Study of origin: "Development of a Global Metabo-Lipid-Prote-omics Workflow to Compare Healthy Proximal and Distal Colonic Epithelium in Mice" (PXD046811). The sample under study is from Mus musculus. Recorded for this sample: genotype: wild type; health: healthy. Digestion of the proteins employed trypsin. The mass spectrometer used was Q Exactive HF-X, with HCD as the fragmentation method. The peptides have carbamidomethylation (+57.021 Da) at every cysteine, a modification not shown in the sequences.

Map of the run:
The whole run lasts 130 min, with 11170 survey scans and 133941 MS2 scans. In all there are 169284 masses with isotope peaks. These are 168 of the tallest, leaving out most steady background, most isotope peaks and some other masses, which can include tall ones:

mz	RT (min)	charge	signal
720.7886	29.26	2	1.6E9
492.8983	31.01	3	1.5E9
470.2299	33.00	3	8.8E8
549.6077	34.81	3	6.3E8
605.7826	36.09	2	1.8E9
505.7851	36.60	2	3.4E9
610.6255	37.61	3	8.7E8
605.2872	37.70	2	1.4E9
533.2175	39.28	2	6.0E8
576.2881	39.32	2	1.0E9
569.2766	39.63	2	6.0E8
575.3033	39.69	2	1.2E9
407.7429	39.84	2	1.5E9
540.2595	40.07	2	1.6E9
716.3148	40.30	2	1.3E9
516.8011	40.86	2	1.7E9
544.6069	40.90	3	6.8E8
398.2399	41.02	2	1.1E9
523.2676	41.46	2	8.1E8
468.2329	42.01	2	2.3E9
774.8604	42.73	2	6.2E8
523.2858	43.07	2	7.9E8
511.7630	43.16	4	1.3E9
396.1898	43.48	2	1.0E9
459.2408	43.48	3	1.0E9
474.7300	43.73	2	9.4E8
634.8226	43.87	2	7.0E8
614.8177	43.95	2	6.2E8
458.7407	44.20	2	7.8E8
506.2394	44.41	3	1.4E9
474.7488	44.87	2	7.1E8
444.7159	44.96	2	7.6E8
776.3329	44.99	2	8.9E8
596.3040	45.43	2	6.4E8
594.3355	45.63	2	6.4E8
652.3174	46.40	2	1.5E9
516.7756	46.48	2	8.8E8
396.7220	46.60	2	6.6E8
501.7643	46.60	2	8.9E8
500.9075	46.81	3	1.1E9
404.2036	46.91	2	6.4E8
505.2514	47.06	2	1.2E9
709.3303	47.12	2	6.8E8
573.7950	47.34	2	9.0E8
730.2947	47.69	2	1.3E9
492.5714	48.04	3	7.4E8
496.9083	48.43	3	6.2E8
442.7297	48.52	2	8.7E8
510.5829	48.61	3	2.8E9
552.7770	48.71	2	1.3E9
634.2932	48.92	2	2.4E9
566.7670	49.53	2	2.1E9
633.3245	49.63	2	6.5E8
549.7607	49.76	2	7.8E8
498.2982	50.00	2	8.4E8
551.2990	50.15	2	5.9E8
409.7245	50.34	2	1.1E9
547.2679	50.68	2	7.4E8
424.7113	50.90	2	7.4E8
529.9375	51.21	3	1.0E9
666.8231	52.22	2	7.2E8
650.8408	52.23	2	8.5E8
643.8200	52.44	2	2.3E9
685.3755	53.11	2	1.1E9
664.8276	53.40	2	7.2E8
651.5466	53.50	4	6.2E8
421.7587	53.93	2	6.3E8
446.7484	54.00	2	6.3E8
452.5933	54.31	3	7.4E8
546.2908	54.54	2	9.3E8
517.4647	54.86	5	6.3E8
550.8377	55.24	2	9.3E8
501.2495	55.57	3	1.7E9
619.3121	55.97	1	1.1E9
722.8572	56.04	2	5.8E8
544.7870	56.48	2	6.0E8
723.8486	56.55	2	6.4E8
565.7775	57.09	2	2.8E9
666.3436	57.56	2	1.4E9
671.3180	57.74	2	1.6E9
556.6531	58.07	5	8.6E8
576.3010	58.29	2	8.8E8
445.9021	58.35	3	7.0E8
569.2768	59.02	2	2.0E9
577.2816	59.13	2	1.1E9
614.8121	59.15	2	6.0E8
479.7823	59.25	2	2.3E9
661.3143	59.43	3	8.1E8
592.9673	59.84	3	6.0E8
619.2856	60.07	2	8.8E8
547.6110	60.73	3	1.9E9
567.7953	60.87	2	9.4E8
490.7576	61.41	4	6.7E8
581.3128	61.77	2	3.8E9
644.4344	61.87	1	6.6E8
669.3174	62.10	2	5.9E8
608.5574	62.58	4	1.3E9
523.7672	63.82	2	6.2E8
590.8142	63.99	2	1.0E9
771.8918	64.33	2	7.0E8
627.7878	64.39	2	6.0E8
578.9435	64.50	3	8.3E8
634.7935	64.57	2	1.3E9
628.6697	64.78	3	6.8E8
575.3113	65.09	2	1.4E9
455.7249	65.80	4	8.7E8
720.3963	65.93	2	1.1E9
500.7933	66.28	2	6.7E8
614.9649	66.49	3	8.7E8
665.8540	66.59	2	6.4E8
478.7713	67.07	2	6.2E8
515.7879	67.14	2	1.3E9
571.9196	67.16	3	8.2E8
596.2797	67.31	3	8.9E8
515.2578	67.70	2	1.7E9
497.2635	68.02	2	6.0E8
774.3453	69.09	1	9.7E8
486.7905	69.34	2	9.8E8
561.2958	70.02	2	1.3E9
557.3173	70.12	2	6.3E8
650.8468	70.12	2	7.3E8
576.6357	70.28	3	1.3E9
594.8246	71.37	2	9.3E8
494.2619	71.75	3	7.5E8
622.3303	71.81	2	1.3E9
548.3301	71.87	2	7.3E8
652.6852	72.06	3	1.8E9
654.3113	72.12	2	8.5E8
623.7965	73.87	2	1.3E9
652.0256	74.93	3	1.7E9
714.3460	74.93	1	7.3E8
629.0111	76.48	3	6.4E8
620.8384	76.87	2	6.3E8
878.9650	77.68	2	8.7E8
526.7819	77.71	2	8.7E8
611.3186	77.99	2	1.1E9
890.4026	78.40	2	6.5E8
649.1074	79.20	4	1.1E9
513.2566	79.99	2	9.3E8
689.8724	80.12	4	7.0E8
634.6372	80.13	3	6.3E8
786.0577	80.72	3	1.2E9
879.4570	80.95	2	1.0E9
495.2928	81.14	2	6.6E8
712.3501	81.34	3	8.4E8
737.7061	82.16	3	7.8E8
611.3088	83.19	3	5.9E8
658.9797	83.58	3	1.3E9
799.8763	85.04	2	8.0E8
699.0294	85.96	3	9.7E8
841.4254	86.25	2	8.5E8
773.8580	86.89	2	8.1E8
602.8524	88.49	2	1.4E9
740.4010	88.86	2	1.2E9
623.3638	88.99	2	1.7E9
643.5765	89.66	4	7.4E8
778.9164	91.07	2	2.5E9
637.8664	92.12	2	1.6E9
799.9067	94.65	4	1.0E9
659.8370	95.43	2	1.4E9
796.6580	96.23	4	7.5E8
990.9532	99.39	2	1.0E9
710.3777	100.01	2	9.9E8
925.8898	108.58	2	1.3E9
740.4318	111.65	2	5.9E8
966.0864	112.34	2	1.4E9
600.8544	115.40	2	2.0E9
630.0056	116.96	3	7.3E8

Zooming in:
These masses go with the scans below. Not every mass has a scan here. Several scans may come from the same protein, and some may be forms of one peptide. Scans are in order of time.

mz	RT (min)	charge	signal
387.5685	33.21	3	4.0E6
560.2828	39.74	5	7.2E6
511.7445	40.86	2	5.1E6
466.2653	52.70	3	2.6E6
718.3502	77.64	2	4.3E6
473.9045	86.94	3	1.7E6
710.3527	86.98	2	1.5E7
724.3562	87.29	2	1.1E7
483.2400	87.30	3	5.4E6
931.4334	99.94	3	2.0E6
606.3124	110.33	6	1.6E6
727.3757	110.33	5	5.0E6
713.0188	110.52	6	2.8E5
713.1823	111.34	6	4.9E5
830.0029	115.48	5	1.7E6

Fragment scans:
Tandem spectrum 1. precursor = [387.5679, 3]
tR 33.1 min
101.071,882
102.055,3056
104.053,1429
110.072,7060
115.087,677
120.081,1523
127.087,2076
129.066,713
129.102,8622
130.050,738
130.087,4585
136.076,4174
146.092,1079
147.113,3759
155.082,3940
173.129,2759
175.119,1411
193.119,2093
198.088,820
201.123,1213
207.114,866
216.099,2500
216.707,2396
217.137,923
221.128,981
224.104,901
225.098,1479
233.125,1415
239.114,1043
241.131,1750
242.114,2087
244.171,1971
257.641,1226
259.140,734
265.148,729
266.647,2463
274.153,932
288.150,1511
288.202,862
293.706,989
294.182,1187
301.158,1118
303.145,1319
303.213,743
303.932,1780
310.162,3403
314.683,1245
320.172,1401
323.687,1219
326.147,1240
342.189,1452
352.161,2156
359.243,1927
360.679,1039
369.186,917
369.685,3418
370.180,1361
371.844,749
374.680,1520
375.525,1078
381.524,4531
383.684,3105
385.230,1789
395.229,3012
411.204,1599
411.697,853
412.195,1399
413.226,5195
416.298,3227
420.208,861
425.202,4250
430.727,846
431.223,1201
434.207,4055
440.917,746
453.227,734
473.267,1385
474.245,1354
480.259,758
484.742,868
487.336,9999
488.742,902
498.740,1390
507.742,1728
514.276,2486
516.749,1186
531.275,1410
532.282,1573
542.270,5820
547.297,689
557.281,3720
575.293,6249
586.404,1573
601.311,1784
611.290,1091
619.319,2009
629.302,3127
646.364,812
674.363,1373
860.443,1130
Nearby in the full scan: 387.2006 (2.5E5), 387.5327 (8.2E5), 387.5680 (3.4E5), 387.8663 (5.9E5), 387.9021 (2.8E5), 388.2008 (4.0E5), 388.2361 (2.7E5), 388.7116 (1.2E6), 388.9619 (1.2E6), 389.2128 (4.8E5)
Candidates, best first:
1) VDNFVVALKR | high
Protein: Guanine nucleotide exchange factor subunit RIC1 (Ric1, Q69ZJ7)
Assignments:
| m/z | ion |
|---|---|
| 120.081 | immonium F |
| 175.119 | y1 |
| 244.171 | y4^2+ |
| 293.706 | y5^2+ |
| 303.213 | y2 |
| 416.298 | y3 |
| 487.336 | y4 |
| 557.281 | b5-H2O |
| 586.404 | y5 |

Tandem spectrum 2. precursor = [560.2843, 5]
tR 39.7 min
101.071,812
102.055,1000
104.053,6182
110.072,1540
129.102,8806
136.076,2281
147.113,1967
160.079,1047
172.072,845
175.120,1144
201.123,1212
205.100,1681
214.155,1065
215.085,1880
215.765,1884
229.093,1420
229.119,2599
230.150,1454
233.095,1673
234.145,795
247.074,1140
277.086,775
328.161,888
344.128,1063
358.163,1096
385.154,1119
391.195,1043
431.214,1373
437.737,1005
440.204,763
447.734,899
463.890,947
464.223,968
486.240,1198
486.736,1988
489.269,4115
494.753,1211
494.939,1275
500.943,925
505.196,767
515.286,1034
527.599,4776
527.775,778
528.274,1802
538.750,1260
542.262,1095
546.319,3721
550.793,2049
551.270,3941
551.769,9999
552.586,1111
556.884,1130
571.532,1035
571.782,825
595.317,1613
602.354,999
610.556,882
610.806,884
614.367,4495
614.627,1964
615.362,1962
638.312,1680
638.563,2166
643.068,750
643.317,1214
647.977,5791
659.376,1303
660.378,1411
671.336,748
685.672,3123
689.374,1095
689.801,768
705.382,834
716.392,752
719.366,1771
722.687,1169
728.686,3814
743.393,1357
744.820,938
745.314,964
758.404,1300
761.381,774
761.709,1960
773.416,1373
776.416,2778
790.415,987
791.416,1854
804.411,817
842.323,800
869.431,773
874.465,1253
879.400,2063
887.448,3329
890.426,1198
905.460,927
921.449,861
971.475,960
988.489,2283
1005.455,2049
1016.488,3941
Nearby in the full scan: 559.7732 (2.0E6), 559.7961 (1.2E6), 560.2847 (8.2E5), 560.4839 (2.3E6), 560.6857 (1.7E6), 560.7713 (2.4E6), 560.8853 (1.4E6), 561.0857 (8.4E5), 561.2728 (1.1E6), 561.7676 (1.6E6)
Candidates, best first: no reliable match

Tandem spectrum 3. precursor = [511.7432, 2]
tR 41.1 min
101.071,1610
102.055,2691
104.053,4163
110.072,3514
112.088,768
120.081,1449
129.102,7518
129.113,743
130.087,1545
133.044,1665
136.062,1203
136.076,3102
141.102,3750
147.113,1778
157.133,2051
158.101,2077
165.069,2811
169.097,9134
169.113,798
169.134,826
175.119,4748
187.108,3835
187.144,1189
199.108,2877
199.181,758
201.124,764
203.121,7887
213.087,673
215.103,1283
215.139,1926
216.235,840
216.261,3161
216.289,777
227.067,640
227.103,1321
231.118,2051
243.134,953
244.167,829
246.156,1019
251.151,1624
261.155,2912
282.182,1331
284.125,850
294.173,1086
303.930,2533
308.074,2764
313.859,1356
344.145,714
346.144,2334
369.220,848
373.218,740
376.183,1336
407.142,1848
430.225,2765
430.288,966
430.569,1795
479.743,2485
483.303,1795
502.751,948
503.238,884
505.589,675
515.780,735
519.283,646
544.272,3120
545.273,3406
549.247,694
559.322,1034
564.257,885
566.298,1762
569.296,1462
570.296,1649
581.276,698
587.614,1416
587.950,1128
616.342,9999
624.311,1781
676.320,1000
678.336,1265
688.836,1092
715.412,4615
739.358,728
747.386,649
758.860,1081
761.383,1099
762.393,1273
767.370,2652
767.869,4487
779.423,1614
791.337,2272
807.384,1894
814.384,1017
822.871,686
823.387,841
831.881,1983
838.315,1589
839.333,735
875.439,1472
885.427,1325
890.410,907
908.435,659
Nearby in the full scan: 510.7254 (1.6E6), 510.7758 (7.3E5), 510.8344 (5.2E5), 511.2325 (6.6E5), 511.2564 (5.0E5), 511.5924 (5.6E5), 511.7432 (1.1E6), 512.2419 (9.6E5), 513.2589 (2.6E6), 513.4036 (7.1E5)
Candidates, best first:
1) M[+15.9949]CVGEALAR | very high
Protein: Cytochrome P450 2C55 (Cyp2c55, Q9D816)
Assignments:
| m/z | ion |
|---|---|
| 102.055 | immonium E |
| 104.053 | immonium M |
| 112.088 | immonium R-NH3 |
| 129.113 | immonium R |
| 133.044 | immonium C(cam) |
| 175.119 | y1 |
| 246.156 | y2 |
| 308.074 | b2 |
| 407.142 | b3 |
| 479.743 | p-CH4SO^2+ |
| 559.322 | y5 |
| 616.342 | y6 |
| 715.412 | y7 |
| 875.439 | y8 |

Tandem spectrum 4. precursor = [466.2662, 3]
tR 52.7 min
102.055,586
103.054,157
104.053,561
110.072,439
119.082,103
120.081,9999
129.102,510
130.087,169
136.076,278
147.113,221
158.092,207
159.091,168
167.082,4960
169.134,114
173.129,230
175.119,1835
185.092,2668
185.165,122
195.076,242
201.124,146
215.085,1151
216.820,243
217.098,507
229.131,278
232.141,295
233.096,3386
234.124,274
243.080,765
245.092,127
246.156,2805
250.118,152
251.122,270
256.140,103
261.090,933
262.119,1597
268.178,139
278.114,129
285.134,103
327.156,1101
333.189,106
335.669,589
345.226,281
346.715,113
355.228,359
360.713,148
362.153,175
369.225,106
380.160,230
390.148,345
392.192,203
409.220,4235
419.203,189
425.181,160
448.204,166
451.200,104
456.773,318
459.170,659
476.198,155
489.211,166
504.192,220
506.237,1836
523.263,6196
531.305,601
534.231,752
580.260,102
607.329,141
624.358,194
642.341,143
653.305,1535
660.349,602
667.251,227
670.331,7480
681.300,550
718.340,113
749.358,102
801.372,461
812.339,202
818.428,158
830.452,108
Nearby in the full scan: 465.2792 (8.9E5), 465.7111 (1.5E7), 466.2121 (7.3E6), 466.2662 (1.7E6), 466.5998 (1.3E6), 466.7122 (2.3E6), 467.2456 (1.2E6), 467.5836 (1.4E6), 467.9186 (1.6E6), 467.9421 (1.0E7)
Candidates, best first:
1) KRPGQGLEWIGR | moderate
2) QRPGKGLEWIGR | very low
The evidence is split between these peptides.
Protein: a variant or close relative of Ighg protein (Ighg, Q8R3H6), if the peptide is right
Assignments for the first candidate:
| m/z | ion |
|---|---|
| 102.055 | immonium E |
| 158.092 | y1-NH3 |
| 159.091 | immonium W |
| 175.119 | y1 |
| 232.141 | y2 |
| 268.178 | b2-NH3 |
| 345.226 | y3 |
| 360.713 | b7-NH3^2+ |
| 369.225 | b7^2+ |
| 531.305 | y4 |
| 607.329 | b6-NH3 |
| 624.358 | b6 |
| 642.341 | y5-H2O |
| 660.349 | y5 |
| 830.452 | y7 |
Probable second peptide in the scan: EMFNYAR (2+, m/z 465.71): y2 246.156, b2 261.090, y3 409.220, y4 523.263, y5 670.331, y6 801.372

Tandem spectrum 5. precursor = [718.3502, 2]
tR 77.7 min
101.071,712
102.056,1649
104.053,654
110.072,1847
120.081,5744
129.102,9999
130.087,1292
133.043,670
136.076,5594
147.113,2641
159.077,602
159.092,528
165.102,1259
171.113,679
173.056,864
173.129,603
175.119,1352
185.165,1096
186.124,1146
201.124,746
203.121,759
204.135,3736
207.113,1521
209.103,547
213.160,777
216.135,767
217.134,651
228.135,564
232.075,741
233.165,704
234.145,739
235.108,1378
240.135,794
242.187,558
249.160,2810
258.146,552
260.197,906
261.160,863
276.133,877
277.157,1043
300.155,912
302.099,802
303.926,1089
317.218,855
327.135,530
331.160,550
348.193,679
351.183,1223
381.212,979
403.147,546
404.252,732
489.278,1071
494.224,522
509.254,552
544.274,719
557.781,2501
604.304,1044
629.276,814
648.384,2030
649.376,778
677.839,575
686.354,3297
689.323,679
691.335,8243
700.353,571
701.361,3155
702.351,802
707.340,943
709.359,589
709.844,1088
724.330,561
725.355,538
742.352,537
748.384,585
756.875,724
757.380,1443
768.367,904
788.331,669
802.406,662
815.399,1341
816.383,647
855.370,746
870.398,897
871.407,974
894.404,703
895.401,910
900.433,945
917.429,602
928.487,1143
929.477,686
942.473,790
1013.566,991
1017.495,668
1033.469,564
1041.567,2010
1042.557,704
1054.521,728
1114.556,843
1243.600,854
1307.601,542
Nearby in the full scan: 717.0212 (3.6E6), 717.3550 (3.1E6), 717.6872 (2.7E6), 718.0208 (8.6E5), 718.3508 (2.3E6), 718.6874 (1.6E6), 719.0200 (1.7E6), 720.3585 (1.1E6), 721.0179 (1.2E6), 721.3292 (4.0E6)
Candidates, best first:
1) KSDYFM[+15.9949]PFSIGK | very high
Protein: Cytochrome P450 2C55 (Cyp2c55, Q9D816)
Assignments:
| m/z | ion |
|---|---|
| 104.053 | immonium M |
| 120.081 | immonium F |
| 129.102 | y1-H2O |
| 130.087 | y1-NH3 |
| 136.076 | immonium Y |
| 147.113 | y1 |
| 186.124 | y2-H2O |
| 204.135 | y2 |
| 216.135 | b2 |
| 240.135 | internal SIG-H2O |
| 258.146 | internal SIG |
| 317.218 | y3 |
| 331.160 | b3 |
| 348.193 | internal FSI |
| 404.252 | y4 |
| 494.224 | b4 |
| 544.274 | y9-H2O^2+ |
| 686.354 | p-CH4SO^2+ |
| 709.844 | p-NH3^2+ |
| 724.330 | b6-CH4SO |
| 788.331 | b6 |
| 942.473 | y8 |
| 1243.600 | y11-CH4SO |
| 1307.601 | y11 |

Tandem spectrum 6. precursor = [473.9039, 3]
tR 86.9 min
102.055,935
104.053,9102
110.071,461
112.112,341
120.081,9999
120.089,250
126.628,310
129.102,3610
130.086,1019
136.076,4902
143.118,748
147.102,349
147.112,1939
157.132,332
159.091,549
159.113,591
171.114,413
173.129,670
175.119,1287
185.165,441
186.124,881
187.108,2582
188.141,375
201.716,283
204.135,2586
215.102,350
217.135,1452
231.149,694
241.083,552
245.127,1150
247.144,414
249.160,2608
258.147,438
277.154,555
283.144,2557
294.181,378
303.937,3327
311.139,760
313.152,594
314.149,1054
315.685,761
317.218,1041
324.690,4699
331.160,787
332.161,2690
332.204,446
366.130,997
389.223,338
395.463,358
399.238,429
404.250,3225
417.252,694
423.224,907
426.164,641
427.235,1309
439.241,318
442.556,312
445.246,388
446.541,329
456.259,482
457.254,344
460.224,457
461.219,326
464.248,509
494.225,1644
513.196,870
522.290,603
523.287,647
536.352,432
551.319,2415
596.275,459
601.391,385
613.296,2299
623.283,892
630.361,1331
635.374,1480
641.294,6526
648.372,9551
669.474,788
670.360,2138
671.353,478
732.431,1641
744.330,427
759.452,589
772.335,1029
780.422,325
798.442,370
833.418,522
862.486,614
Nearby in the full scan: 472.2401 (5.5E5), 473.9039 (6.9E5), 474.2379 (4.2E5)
Compared with scan 5, this peptide measures about 16.00 Da lighter. Recurring here: that scan's b3, b4, y1, y2, y3 and y4. Moved by the same mass: that scan's b6 to 772.335.
Candidates, best first:
1) KSDYFMPFSIGK | very high
Protein: Cytochrome P450 2C55 (Cyp2c55, Q9D816)
Assignments:
| m/z | ion |
|---|---|
| 104.053 | immonium M |
| 120.081 | immonium F |
| 129.102 | y1-H2O |
| 130.086 | y1-NH3 |
| 136.076 | immonium Y |
| 143.118 | internal IG-CO |
| 147.112 | y1 |
| 159.113 | y3^2+ |
| 171.114 | internal IG |
| 186.124 | y2-H2O |
| 187.108 | y2-NH3 |
| 188.141 | a2 |
| 204.135 | y2 |
| 217.135 | internal PF-CO |
| 245.127 | internal PF |
| 258.147 | internal SIG |
| 283.144 | internal YF-CO |
| 311.139 | internal YF |
| 313.152 | b3-H2O |
| 314.149 | internal PFS-H2O |
| 315.685 | y6-H2O^2+ |
| 317.218 | y3 |
| 324.690 | y6^2+ |
| 331.160 | b3 |
| 332.161 | internal PFS |
| 366.130 | internal SDY |
| 404.250 | y4 |
| 426.164 | internal DYF |
| 445.246 | internal PFSI |
| 494.225 | b4 |
| 513.196 | internal SDYF |
| 551.319 | y5 |
| 613.296 | a5 |
| 623.283 | b5-H2O |
| 630.361 | y6-H2O |
| 641.294 | b5 |
| 648.372 | y6 |
| 772.335 | b6 |

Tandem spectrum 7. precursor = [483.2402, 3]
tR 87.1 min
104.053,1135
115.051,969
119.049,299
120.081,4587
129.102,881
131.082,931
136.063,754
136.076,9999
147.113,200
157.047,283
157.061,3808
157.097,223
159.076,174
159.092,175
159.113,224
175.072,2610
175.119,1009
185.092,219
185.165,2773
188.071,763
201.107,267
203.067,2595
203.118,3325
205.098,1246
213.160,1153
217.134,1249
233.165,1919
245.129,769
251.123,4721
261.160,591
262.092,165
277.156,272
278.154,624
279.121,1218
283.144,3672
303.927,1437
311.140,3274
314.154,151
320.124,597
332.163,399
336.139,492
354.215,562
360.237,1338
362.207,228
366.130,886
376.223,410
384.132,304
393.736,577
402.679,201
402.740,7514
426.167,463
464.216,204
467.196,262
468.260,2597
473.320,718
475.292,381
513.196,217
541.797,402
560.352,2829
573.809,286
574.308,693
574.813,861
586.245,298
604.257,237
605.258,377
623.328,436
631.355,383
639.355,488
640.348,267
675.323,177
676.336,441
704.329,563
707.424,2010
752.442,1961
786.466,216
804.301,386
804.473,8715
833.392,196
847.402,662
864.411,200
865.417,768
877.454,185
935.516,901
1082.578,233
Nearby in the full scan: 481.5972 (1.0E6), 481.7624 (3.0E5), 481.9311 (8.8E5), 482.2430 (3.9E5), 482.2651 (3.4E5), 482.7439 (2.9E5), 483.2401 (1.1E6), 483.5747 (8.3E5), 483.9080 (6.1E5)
Candidates, best first:
1) SDYFMPFSIGKR | very high
Protein: Cytochrome P450 2C55 (Cyp2c55, Q9D816)
Assignments:
| m/z | ion |
|---|---|
| 104.053 | immonium M |
| 120.081 | immonium F |
| 136.076 | immonium Y |
| 175.072 | a2 |
| 175.119 | y1 |
| 203.067 | b2 |
| 217.134 | internal PF-CO |
| 245.129 | internal PF |
| 283.144 | internal YF-CO |
| 311.140 | internal YF |
| 332.163 | internal PFS |
| 354.215 | y6^2+ |
| 360.237 | y3 |
| 366.130 | b3 |
| 393.736 | y7-H2O^2+ |
| 402.740 | y7^2+ |
| 426.167 | internal DYF |
| 468.260 | y8^2+ |
| 473.320 | y4 |
| 513.196 | b4 |
| 541.797 | y9^2+ |
| 560.352 | y5 |
| 623.328 | y10^2+ |
| 707.424 | y6 |
| 786.466 | y7-H2O |
| 804.473 | y7 |
| 935.516 | y8 |
| 1082.578 | y9 |

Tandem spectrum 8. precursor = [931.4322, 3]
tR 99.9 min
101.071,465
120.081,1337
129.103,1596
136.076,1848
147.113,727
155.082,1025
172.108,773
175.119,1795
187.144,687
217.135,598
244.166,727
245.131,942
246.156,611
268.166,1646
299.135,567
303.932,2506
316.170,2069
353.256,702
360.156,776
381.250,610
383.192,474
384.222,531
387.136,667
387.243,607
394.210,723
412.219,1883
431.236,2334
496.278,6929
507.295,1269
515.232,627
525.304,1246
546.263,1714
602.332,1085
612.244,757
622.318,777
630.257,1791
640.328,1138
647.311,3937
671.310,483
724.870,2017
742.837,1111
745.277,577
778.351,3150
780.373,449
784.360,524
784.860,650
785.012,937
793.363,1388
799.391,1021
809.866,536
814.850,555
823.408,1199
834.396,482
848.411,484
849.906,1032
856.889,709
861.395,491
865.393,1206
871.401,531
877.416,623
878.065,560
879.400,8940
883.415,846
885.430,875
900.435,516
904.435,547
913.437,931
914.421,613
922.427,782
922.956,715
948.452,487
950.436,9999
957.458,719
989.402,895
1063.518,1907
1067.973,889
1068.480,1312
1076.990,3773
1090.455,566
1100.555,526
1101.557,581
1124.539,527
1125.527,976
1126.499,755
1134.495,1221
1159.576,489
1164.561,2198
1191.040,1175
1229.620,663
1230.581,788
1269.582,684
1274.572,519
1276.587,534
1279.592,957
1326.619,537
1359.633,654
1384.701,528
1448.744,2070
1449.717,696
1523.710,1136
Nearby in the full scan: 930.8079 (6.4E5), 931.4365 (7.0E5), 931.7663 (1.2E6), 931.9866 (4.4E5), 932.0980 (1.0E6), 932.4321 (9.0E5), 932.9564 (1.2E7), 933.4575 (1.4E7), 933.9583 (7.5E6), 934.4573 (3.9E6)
Candidates, best first:
1) GSPGLLDPCEKDPFDTLATMTDQQR | very high
Protein: Zinc finger RNA-binding protein (Zfr, O88532)
Assignments:
| m/z | ion |
|---|---|
| 101.071 | immonium Q |
| 120.081 | immonium F |
| 155.082 | internal PG |
| 175.119 | y1 |
| 268.166 | internal PGL |
| 299.135 | b4 |
| 360.156 | internal DPF |
| 381.250 | internal PGLL |
| 384.222 | a5 |
| 387.136 | internal PCE |
| 394.210 | b5-H2O |
| 412.219 | b5 |
| 431.236 | y3 |
| 496.278 | internal PGLLD |
| 507.295 | b6-H2O |
| 525.304 | b6 |
| 546.263 | y4 |
| 622.318 | b7-H2O |
| 630.257 | internal PCEKD |
| 640.328 | b7 |
| 647.311 | y5 |
| 778.351 | y6 |
| 861.395 | y7-H2O |
| 865.393 | b16^2+ |
| 879.400 | y7 |
| 883.415 | y23^3+ |
| 948.452 | y16^2+ |
| 950.436 | y8 |
| 957.458 | b18^2+ |
| 1063.518 | y9 |
| 1067.973 | y18-H2O^2+ |
| 1068.480 | y18-NH3^2+ |
| 1076.990 | y18^2+ |
| 1134.495 | y19^2+ |
| 1164.561 | y10 |
| 1191.040 | y20^2+ |
| 1269.582 | b12 |
| 1279.592 | y11 |
| 1359.633 | y24-NH3^2+ |
| 1523.710 | y13 |

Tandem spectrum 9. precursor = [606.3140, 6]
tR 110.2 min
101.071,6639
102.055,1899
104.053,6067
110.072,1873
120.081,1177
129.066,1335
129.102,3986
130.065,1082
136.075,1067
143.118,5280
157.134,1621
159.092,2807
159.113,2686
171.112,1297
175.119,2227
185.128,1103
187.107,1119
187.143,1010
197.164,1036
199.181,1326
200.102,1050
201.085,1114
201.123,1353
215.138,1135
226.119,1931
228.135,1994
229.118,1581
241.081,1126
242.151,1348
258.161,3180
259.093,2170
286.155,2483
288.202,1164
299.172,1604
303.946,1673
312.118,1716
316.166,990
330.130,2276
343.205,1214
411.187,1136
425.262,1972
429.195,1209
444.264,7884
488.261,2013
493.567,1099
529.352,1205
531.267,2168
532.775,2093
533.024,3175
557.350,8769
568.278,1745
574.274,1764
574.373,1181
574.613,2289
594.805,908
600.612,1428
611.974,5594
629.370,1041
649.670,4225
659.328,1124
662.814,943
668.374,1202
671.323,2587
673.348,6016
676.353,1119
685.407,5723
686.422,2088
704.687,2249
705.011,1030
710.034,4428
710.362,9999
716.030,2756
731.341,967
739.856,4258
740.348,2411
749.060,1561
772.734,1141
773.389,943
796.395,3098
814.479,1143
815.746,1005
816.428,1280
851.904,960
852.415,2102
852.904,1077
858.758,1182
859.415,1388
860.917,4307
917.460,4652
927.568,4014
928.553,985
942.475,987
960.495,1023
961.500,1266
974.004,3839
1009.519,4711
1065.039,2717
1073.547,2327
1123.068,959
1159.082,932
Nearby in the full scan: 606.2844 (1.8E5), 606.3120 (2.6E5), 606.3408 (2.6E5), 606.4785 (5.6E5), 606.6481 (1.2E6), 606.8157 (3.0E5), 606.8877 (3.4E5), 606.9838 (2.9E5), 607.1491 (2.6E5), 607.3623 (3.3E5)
Candidates, best first:
1) KMALIQMGSVEEAVQALIELHNHDLGENHHLR | very high
Protein: Polypyrimidine tract-binding protein 1 (Ptbp1, P17225)
Assignments:
| m/z | ion |
|---|---|
| 101.071 | immonium Q |
| 102.055 | immonium E |
| 104.053 | immonium M |
| 110.072 | immonium H |
| 143.118 | internal AV-CO |
| 157.134 | internal AL-CO |
| 159.113 | internal SV-CO |
| 171.112 | internal AV |
| 175.119 | y1 |
| 185.128 | internal AL |
| 187.107 | internal SV |
| 200.102 | internal QA |
| 201.085 | internal EA |
| 201.123 | internal VE-CO |
| 228.135 | internal VQ |
| 229.118 | internal VE |
| 241.081 | internal EE-H2O |
| 242.151 | internal IQ |
| 259.093 | internal EE |
| 288.202 | y2 |
| 299.172 | internal AVQ |
| 312.118 | internal EEA-H2O |
| 316.166 | internal MAL |
| 330.130 | internal EEA |
| 343.205 | b6^2+ |
| 425.262 | y3 |
| 429.195 | internal VEEA |
| 444.264 | b4 |
| 488.261 | y8^2+ |
| 493.567 | y12^3+ |
| 529.352 | a5 |
| 531.267 | y13^3+ |
| 557.350 | b5 |
| 574.274 | y14^3+ |
| 574.613 | y14^3+ iso1 |
| 594.805 | b11^2+ |
| 611.974 | y15^3+ |
| 649.670 | y16^3+ |
| 659.328 | b12^2+ |
| 662.814 | y11-NH3^2+ |
| 668.374 | b6-NH3 |
| 671.323 | y11^2+ |
| 673.348 | y17^3+ |
| 676.353 | y5 |
| 685.407 | b6 |
| 716.030 | y18^3+ |
| 731.341 | y12-NH3^2+ |
| 739.856 | y12^2+ |
| 749.060 | y19^3+ |
| 772.734 | y20^3+ |
| 796.395 | y13^2+ |
| 815.746 | y21^3+ |
| 851.904 | y14-H2O^2+ |
| 852.415 | y14-NH3^2+ |
| 858.758 | y22^3+ |
| 860.917 | y14^2+ |
| 917.460 | y15^2+ |
| 942.475 | b9-H2O |
| 960.495 | b9 |
| 974.004 | y16^2+ |
| 1009.519 | y17^2+ |
| 1065.039 | y18-NH3^2+ |
| 1073.547 | y18^2+ |
| 1123.068 | y19^2+ |

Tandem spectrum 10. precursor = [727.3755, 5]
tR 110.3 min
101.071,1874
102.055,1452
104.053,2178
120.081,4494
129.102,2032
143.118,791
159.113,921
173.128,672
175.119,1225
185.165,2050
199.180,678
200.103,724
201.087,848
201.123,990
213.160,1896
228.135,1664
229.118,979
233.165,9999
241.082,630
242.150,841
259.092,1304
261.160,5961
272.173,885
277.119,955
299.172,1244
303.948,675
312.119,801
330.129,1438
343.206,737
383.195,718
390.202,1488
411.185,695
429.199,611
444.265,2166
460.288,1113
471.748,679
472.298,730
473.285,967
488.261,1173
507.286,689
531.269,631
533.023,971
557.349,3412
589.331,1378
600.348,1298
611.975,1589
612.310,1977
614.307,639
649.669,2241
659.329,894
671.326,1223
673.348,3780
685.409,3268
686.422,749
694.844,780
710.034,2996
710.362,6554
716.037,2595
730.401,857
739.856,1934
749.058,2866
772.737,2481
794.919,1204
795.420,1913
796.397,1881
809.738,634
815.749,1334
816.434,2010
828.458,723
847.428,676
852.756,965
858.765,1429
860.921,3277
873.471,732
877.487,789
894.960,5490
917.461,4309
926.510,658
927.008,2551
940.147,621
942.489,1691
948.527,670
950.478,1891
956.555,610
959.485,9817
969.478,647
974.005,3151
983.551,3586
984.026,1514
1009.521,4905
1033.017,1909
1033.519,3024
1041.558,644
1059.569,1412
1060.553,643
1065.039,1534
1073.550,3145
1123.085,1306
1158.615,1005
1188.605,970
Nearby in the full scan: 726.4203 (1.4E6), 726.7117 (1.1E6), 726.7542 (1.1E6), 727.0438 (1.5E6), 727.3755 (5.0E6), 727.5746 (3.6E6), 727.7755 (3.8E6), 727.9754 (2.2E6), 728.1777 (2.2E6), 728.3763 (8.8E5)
Same neutral mass as scan 9, at another charge and at about the same time. Recurring here: scan 9's y17^3+, y18^2+, y18^3+, y19^2+, y19^3+, y20^3+, y21^3+ and y22^3+.
Candidates, best first:
1) KMALIQMGSVEEAVQALIELHNHDLGENHHLR | very high
Protein: Polypyrimidine tract-binding protein 1 (Ptbp1, P17225)
Assignments:
| m/z | ion |
|---|---|
| 101.071 | immonium Q |
| 102.055 | immonium E |
| 104.053 | immonium M |
| 175.119 | y1 |
| 299.172 | internal AVQ |
| 312.119 | internal EEA-H2O |
| 330.129 | internal EEA |
| 343.206 | b6^2+ |
| 429.199 | internal VEEA |
| 444.265 | b4 |
| 471.748 | b9-H2O^2+ |
| 488.261 | y8^2+ |
| 531.269 | y13^3+ |
| 557.349 | b5 |
| 611.975 | y15^3+ |
| 612.310 | y15^3+ iso1 |
| 614.307 | y10^2+ |
| 649.669 | y16^3+ |
| 659.329 | b12^2+ |
| 671.326 | y11^2+ |
| 673.348 | y17^3+ |
| 685.409 | b6 |
| 694.844 | b13^2+ |
| 716.037 | y18^3+ |
| 739.856 | y12^2+ |
| 749.058 | y19^3+ |
| 772.737 | y20^3+ |
| 796.397 | y13^2+ |
| 815.749 | y21^3+ |
| 858.765 | y22^3+ |
| 860.921 | y14^2+ |
| 873.471 | b8 |
| 917.461 | y15^2+ |
| 942.489 | b9-H2O |
| 974.005 | y16^2+ |
| 1009.521 | y17^2+ |
| 1041.558 | b10-H2O |
| 1059.569 | b10 |
| 1065.039 | y18-NH3^2+ |
| 1073.550 | y18^2+ |
| 1123.085 | y19^2+ |
| 1158.615 | y20^2+ |
| 1188.605 | b11 |

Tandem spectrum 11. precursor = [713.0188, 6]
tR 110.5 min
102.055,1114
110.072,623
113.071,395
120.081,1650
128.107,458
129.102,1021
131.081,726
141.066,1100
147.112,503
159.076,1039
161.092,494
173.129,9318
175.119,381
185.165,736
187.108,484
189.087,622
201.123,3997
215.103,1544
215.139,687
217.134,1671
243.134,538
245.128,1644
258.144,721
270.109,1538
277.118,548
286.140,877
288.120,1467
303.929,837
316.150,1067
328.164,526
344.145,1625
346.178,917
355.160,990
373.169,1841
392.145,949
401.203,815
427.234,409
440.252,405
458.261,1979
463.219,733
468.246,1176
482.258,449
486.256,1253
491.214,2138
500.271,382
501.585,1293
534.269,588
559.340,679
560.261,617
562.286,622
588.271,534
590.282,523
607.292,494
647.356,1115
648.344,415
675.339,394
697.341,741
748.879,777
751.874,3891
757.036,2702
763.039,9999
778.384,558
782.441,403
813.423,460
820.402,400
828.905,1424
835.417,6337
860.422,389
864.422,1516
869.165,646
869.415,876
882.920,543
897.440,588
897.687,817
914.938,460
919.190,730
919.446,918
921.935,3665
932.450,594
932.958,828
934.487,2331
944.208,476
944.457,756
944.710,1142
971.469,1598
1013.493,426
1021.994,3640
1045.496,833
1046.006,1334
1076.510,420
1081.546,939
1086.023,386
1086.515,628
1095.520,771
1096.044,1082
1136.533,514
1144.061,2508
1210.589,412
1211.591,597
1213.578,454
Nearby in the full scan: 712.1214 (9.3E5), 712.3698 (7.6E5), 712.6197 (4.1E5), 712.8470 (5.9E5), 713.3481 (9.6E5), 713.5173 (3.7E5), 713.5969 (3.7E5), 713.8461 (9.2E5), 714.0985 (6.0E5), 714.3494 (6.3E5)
Candidates, best first:
1) GTELVTSLTSVLHDDKEFPNPEVFDPGHFLDENGNFKK | high
Protein: Cytochrome P450 2C55 (Cyp2c55, Q9D816)
Assignments:
| m/z | ion |
|---|---|
| 102.055 | immonium E |
| 110.072 | immonium H |
| 120.081 | immonium F |
| 129.102 | y1-H2O |
| 131.081 | a2 |
| 141.066 | b2-H2O |
| 147.112 | y1 |
| 159.076 | b2 |
| 270.109 | b3-H2O |
| 288.120 | b3 |
| 401.203 | b4 |
| 482.258 | b5-H2O |
| 500.271 | b5 |
| 501.585 | y13^3+ |
| 697.341 | y18^3+ |
| 751.874 | y13^2+ |
| 882.920 | y15^2+ |
| 932.450 | y16^2+ |
| 932.958 | y16^2+ iso1 |
| 1045.496 | y18^2+ |
| 1046.006 | y18^2+ iso1 |
| 1095.520 | y28^3+ |
| 1211.591 | y10 |

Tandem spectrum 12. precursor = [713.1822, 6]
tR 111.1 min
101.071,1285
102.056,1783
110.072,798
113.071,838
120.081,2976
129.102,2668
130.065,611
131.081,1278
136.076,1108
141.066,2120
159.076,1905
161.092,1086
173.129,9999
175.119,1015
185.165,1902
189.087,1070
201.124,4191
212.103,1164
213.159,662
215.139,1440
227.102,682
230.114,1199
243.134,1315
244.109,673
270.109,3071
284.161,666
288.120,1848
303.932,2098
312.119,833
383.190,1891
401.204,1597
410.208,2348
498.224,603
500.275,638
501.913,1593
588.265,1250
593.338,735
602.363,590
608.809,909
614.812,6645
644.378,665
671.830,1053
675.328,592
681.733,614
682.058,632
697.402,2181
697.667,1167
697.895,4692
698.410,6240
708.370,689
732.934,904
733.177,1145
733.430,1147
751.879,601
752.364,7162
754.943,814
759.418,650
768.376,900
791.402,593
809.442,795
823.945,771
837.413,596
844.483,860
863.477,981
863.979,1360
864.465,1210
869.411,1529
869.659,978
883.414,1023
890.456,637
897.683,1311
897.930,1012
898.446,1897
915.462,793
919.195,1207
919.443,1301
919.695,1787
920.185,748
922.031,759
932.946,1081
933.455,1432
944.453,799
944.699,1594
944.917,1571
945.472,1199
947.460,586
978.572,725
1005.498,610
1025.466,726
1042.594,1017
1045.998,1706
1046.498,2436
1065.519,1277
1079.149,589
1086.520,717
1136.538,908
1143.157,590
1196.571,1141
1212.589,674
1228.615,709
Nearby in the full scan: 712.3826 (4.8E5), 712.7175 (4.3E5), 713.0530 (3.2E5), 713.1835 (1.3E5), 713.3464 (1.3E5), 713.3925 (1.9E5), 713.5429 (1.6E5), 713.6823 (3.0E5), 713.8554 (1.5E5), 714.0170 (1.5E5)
Against scan 11, this peptide measures about 0.98 Da heavier. Recurring here: that scan's b2, b3, b4 and b5. Moved by the same mass, divided by the ion's charge: that scan's y10 to 1212.589, y13^2+ to 752.364, y13^3+ to 501.913, y15^2+ to 883.414, y16^2+ to 932.946.
Candidates, best first:
1) GTELVTSLTSVLHDDKEFPNPEVFDPGHFLDEN[+0.9840]GNFKK | high
Protein: Cytochrome P450 2C55 (Cyp2c55, Q9D816)
Assignments:
| m/z | ion |
|---|---|
| 102.056 | immonium E |
| 110.072 | immonium H |
| 120.081 | immonium F |
| 129.102 | y1-H2O |
| 131.081 | a2 |
| 141.066 | b2-H2O |
| 159.076 | b2 |
| 270.109 | b3-H2O |
| 288.120 | b3 |
| 383.190 | b4-H2O |
| 401.204 | b4 |
| 410.208 | y7-H2O^2+ |
| 500.275 | b5 |
| 501.913 | y13^3+ |
| 588.265 | internal PEVFD |
| 593.338 | y5 |
| 675.328 | y11^2+ |
| 697.667 | y18^3+ |
| 708.370 | y6 |
| 752.364 | y13^2+ |
| 837.413 | y7 |
| 883.414 | y15^2+ |
| 932.946 | y16^2+ |
| 933.455 | y16^2+ iso1 |
| 1045.998 | y18^2+ |
| 1046.498 | y18^2+ iso1 |
| 1065.519 | y9 |
| 1212.589 | y10 |

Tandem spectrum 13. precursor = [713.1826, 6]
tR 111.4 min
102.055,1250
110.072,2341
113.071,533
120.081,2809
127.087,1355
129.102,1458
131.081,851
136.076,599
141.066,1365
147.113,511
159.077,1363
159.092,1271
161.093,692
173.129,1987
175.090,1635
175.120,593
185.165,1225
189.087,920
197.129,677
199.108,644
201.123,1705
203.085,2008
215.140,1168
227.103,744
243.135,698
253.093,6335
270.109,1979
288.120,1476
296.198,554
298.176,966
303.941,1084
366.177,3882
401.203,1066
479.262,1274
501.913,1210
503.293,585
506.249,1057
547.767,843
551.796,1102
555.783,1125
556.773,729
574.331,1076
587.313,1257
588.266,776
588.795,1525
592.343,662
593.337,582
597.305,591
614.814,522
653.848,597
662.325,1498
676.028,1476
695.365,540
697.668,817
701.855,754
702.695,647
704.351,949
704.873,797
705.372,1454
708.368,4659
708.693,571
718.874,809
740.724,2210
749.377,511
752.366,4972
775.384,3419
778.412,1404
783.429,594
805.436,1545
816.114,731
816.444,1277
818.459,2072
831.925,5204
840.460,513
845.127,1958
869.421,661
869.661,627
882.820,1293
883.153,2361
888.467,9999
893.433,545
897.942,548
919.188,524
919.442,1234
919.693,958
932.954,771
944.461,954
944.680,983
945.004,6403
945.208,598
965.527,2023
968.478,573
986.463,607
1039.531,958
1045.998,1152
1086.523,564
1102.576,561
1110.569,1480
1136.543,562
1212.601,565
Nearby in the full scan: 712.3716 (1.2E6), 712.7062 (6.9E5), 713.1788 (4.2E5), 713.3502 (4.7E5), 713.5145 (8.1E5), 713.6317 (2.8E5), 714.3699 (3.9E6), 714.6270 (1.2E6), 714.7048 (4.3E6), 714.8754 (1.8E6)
Same precursor as scan 12 and at about the same time. Shared peaks include scan 12's y5, y6, y10, y13^2+, y13^3+, y16^2+, y18^2+ and y18^3+.
Candidates, best first:
1) GTELVTSLTSVLHDDKEFPNPEVFDPGHFLDEN[+0.9840]GNFKK | high
Protein: Cytochrome P450 2C55 (Cyp2c55, Q9D816)
Assignments:
| m/z | ion |
|---|---|
| 102.055 | immonium E |
| 110.072 | immonium H |
| 120.081 | immonium F |
| 129.102 | y1-H2O |
| 131.081 | a2 |
| 141.066 | b2-H2O |
| 147.113 | y1 |
| 159.077 | b2 |
| 270.109 | b3-H2O |
| 288.120 | b3 |
| 366.177 | internal LHD |
| 401.203 | b4 |
| 501.913 | y13^3+ |
| 588.266 | internal PEVFD |
| 593.337 | y5 |
| 697.668 | y18^3+ |
| 708.368 | y6 |
| 752.366 | y13^2+ |
| 783.429 | b8-H2O |
| 932.954 | y16^2+ |
| 1045.998 | y18^2+ |
| 1212.601 | y10 |

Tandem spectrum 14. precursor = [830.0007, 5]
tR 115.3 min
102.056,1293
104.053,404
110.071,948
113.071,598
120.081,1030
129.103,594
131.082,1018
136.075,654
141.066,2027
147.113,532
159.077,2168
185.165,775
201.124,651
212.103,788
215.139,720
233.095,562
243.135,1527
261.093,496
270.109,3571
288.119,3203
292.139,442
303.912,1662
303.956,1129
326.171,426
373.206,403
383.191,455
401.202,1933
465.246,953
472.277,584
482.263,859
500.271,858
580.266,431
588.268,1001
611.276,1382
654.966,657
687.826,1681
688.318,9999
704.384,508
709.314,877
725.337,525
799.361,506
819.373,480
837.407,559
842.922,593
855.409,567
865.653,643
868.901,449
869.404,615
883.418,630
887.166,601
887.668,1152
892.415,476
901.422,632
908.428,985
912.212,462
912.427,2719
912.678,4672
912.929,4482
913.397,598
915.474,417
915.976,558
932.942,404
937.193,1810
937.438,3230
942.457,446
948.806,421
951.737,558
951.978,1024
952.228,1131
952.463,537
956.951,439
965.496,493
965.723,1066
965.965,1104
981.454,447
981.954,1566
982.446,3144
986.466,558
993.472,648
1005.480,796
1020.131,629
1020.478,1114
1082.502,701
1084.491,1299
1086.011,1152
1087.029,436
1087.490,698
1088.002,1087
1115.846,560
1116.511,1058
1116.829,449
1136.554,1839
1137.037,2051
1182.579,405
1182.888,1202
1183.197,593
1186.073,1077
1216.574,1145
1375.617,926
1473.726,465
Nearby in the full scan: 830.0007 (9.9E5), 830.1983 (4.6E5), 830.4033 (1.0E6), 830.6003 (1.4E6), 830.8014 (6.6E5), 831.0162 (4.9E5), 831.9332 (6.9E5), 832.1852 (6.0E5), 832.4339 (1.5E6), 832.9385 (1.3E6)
Compared with scan 12, the neutral mass is about 128.08 Da lighter. Shared peaks include scan 12's b2, b3, b4 and b5. Moved by the same mass, divided by the ion's charge: that scan's y5 to 465.246 (y4 here), y7 to 709.314 (y6 here), y9 to 937.438 (y8 here), y10 to 1084.491 (y9 here), y11^2+ to 611.276 (y10^2+ here).
Candidates, best first:
1) GTELVTSLTSVLHDDKEFPNPEVFDPGHFLDEN[+0.9840]GNFK | high
Protein: Cytochrome P450 2C55 (Cyp2c55, Q9D816)
Assignments:
| m/z | ion |
|---|---|
| 102.056 | immonium E |
| 110.071 | immonium H |
| 120.081 | immonium F |
| 129.103 | y1-H2O |
| 131.082 | a2 |
| 141.066 | b2-H2O |
| 147.113 | y1 |
| 159.077 | b2 |
| 201.124 | internal VT |
| 212.103 | internal PN |
| 215.139 | internal LT |
| 243.135 | internal EL |
| 270.109 | b3-H2O |
| 288.119 | b3 |
| 292.139 | internal PGH |
| 326.171 | internal PEV |
| 373.206 | a4 |
| 383.191 | b4-H2O |
| 401.202 | b4 |
| 465.246 | y4 |
| 472.277 | a5 |
| 482.263 | b5-H2O |
| 500.271 | b5 |
| 580.266 | y5 |
| 588.268 | internal PEVFD |
| 611.276 | y10^2+ |
| 654.966 | y17^3+ |
| 688.318 | y12^2+ |
| 709.314 | y6 |
| 725.337 | y19^3+ |
| 819.373 | y14^2+ |
| 868.901 | y15^2+ |
| 869.404 | y15^2+ iso1 |
| 937.438 | y8 |
| 981.954 | y17^2+ |
| 982.446 | y25^3+ |
| 1020.131 | y26^3+ |
| 1084.491 | y9 |
| 1087.490 | y19^2+ |
| 1115.846 | y29^3+ |
| 1375.617 | y12 |

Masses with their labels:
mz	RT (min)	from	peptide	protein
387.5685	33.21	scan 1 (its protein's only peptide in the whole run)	VDNFVVALKR	Ric1 (rests on one peptide)
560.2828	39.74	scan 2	unknown	-
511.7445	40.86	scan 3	M[+15.9949]CVGEALAR	Cyp2c55
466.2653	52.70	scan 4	KRPGQGLEWIGR (uncertain)	a variant or close relative of Ighg, if the peptide is right
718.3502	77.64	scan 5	KSDYFM[+15.9949]PFSIGK	Cyp2c55
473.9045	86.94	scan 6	KSDYFMPFSIGK	Cyp2c55
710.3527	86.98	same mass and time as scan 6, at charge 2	KSDYFMPFSIGK	Cyp2c55
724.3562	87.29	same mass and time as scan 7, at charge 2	SDYFMPFSIGKR	Cyp2c55
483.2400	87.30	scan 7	SDYFMPFSIGKR	Cyp2c55
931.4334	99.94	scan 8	GSPGLLDPCEKDPFDTLATMTDQQR	Zfr
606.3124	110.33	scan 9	KMALIQMGSVEEAVQALIELHNHDLGENHHLR	Ptbp1
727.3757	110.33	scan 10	KMALIQMGSVEEAVQALIELHNHDLGENHHLR	Ptbp1
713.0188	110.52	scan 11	GTELVTSLTSVLHDDKEFPNPEVFDPGHFLDENGNFKK	Cyp2c55
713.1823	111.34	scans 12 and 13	GTELVTSLTSVLHDDKEFPNPEVFDPGHFLDEN[+0.9840]GNFKK	Cyp2c55
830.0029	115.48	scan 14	GTELVTSLTSVLHDDKEFPNPEVFDPGHFLDEN[+0.9840]GNFK	Cyp2c55

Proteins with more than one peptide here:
- Scans 3, 5, 6, 7, 11, 12, 13 and 14: 5 peptides of Cytochrome P450 2C55 (Cyp2c55, Q9D816). These scans cover residues 384-442 of its 490 residues.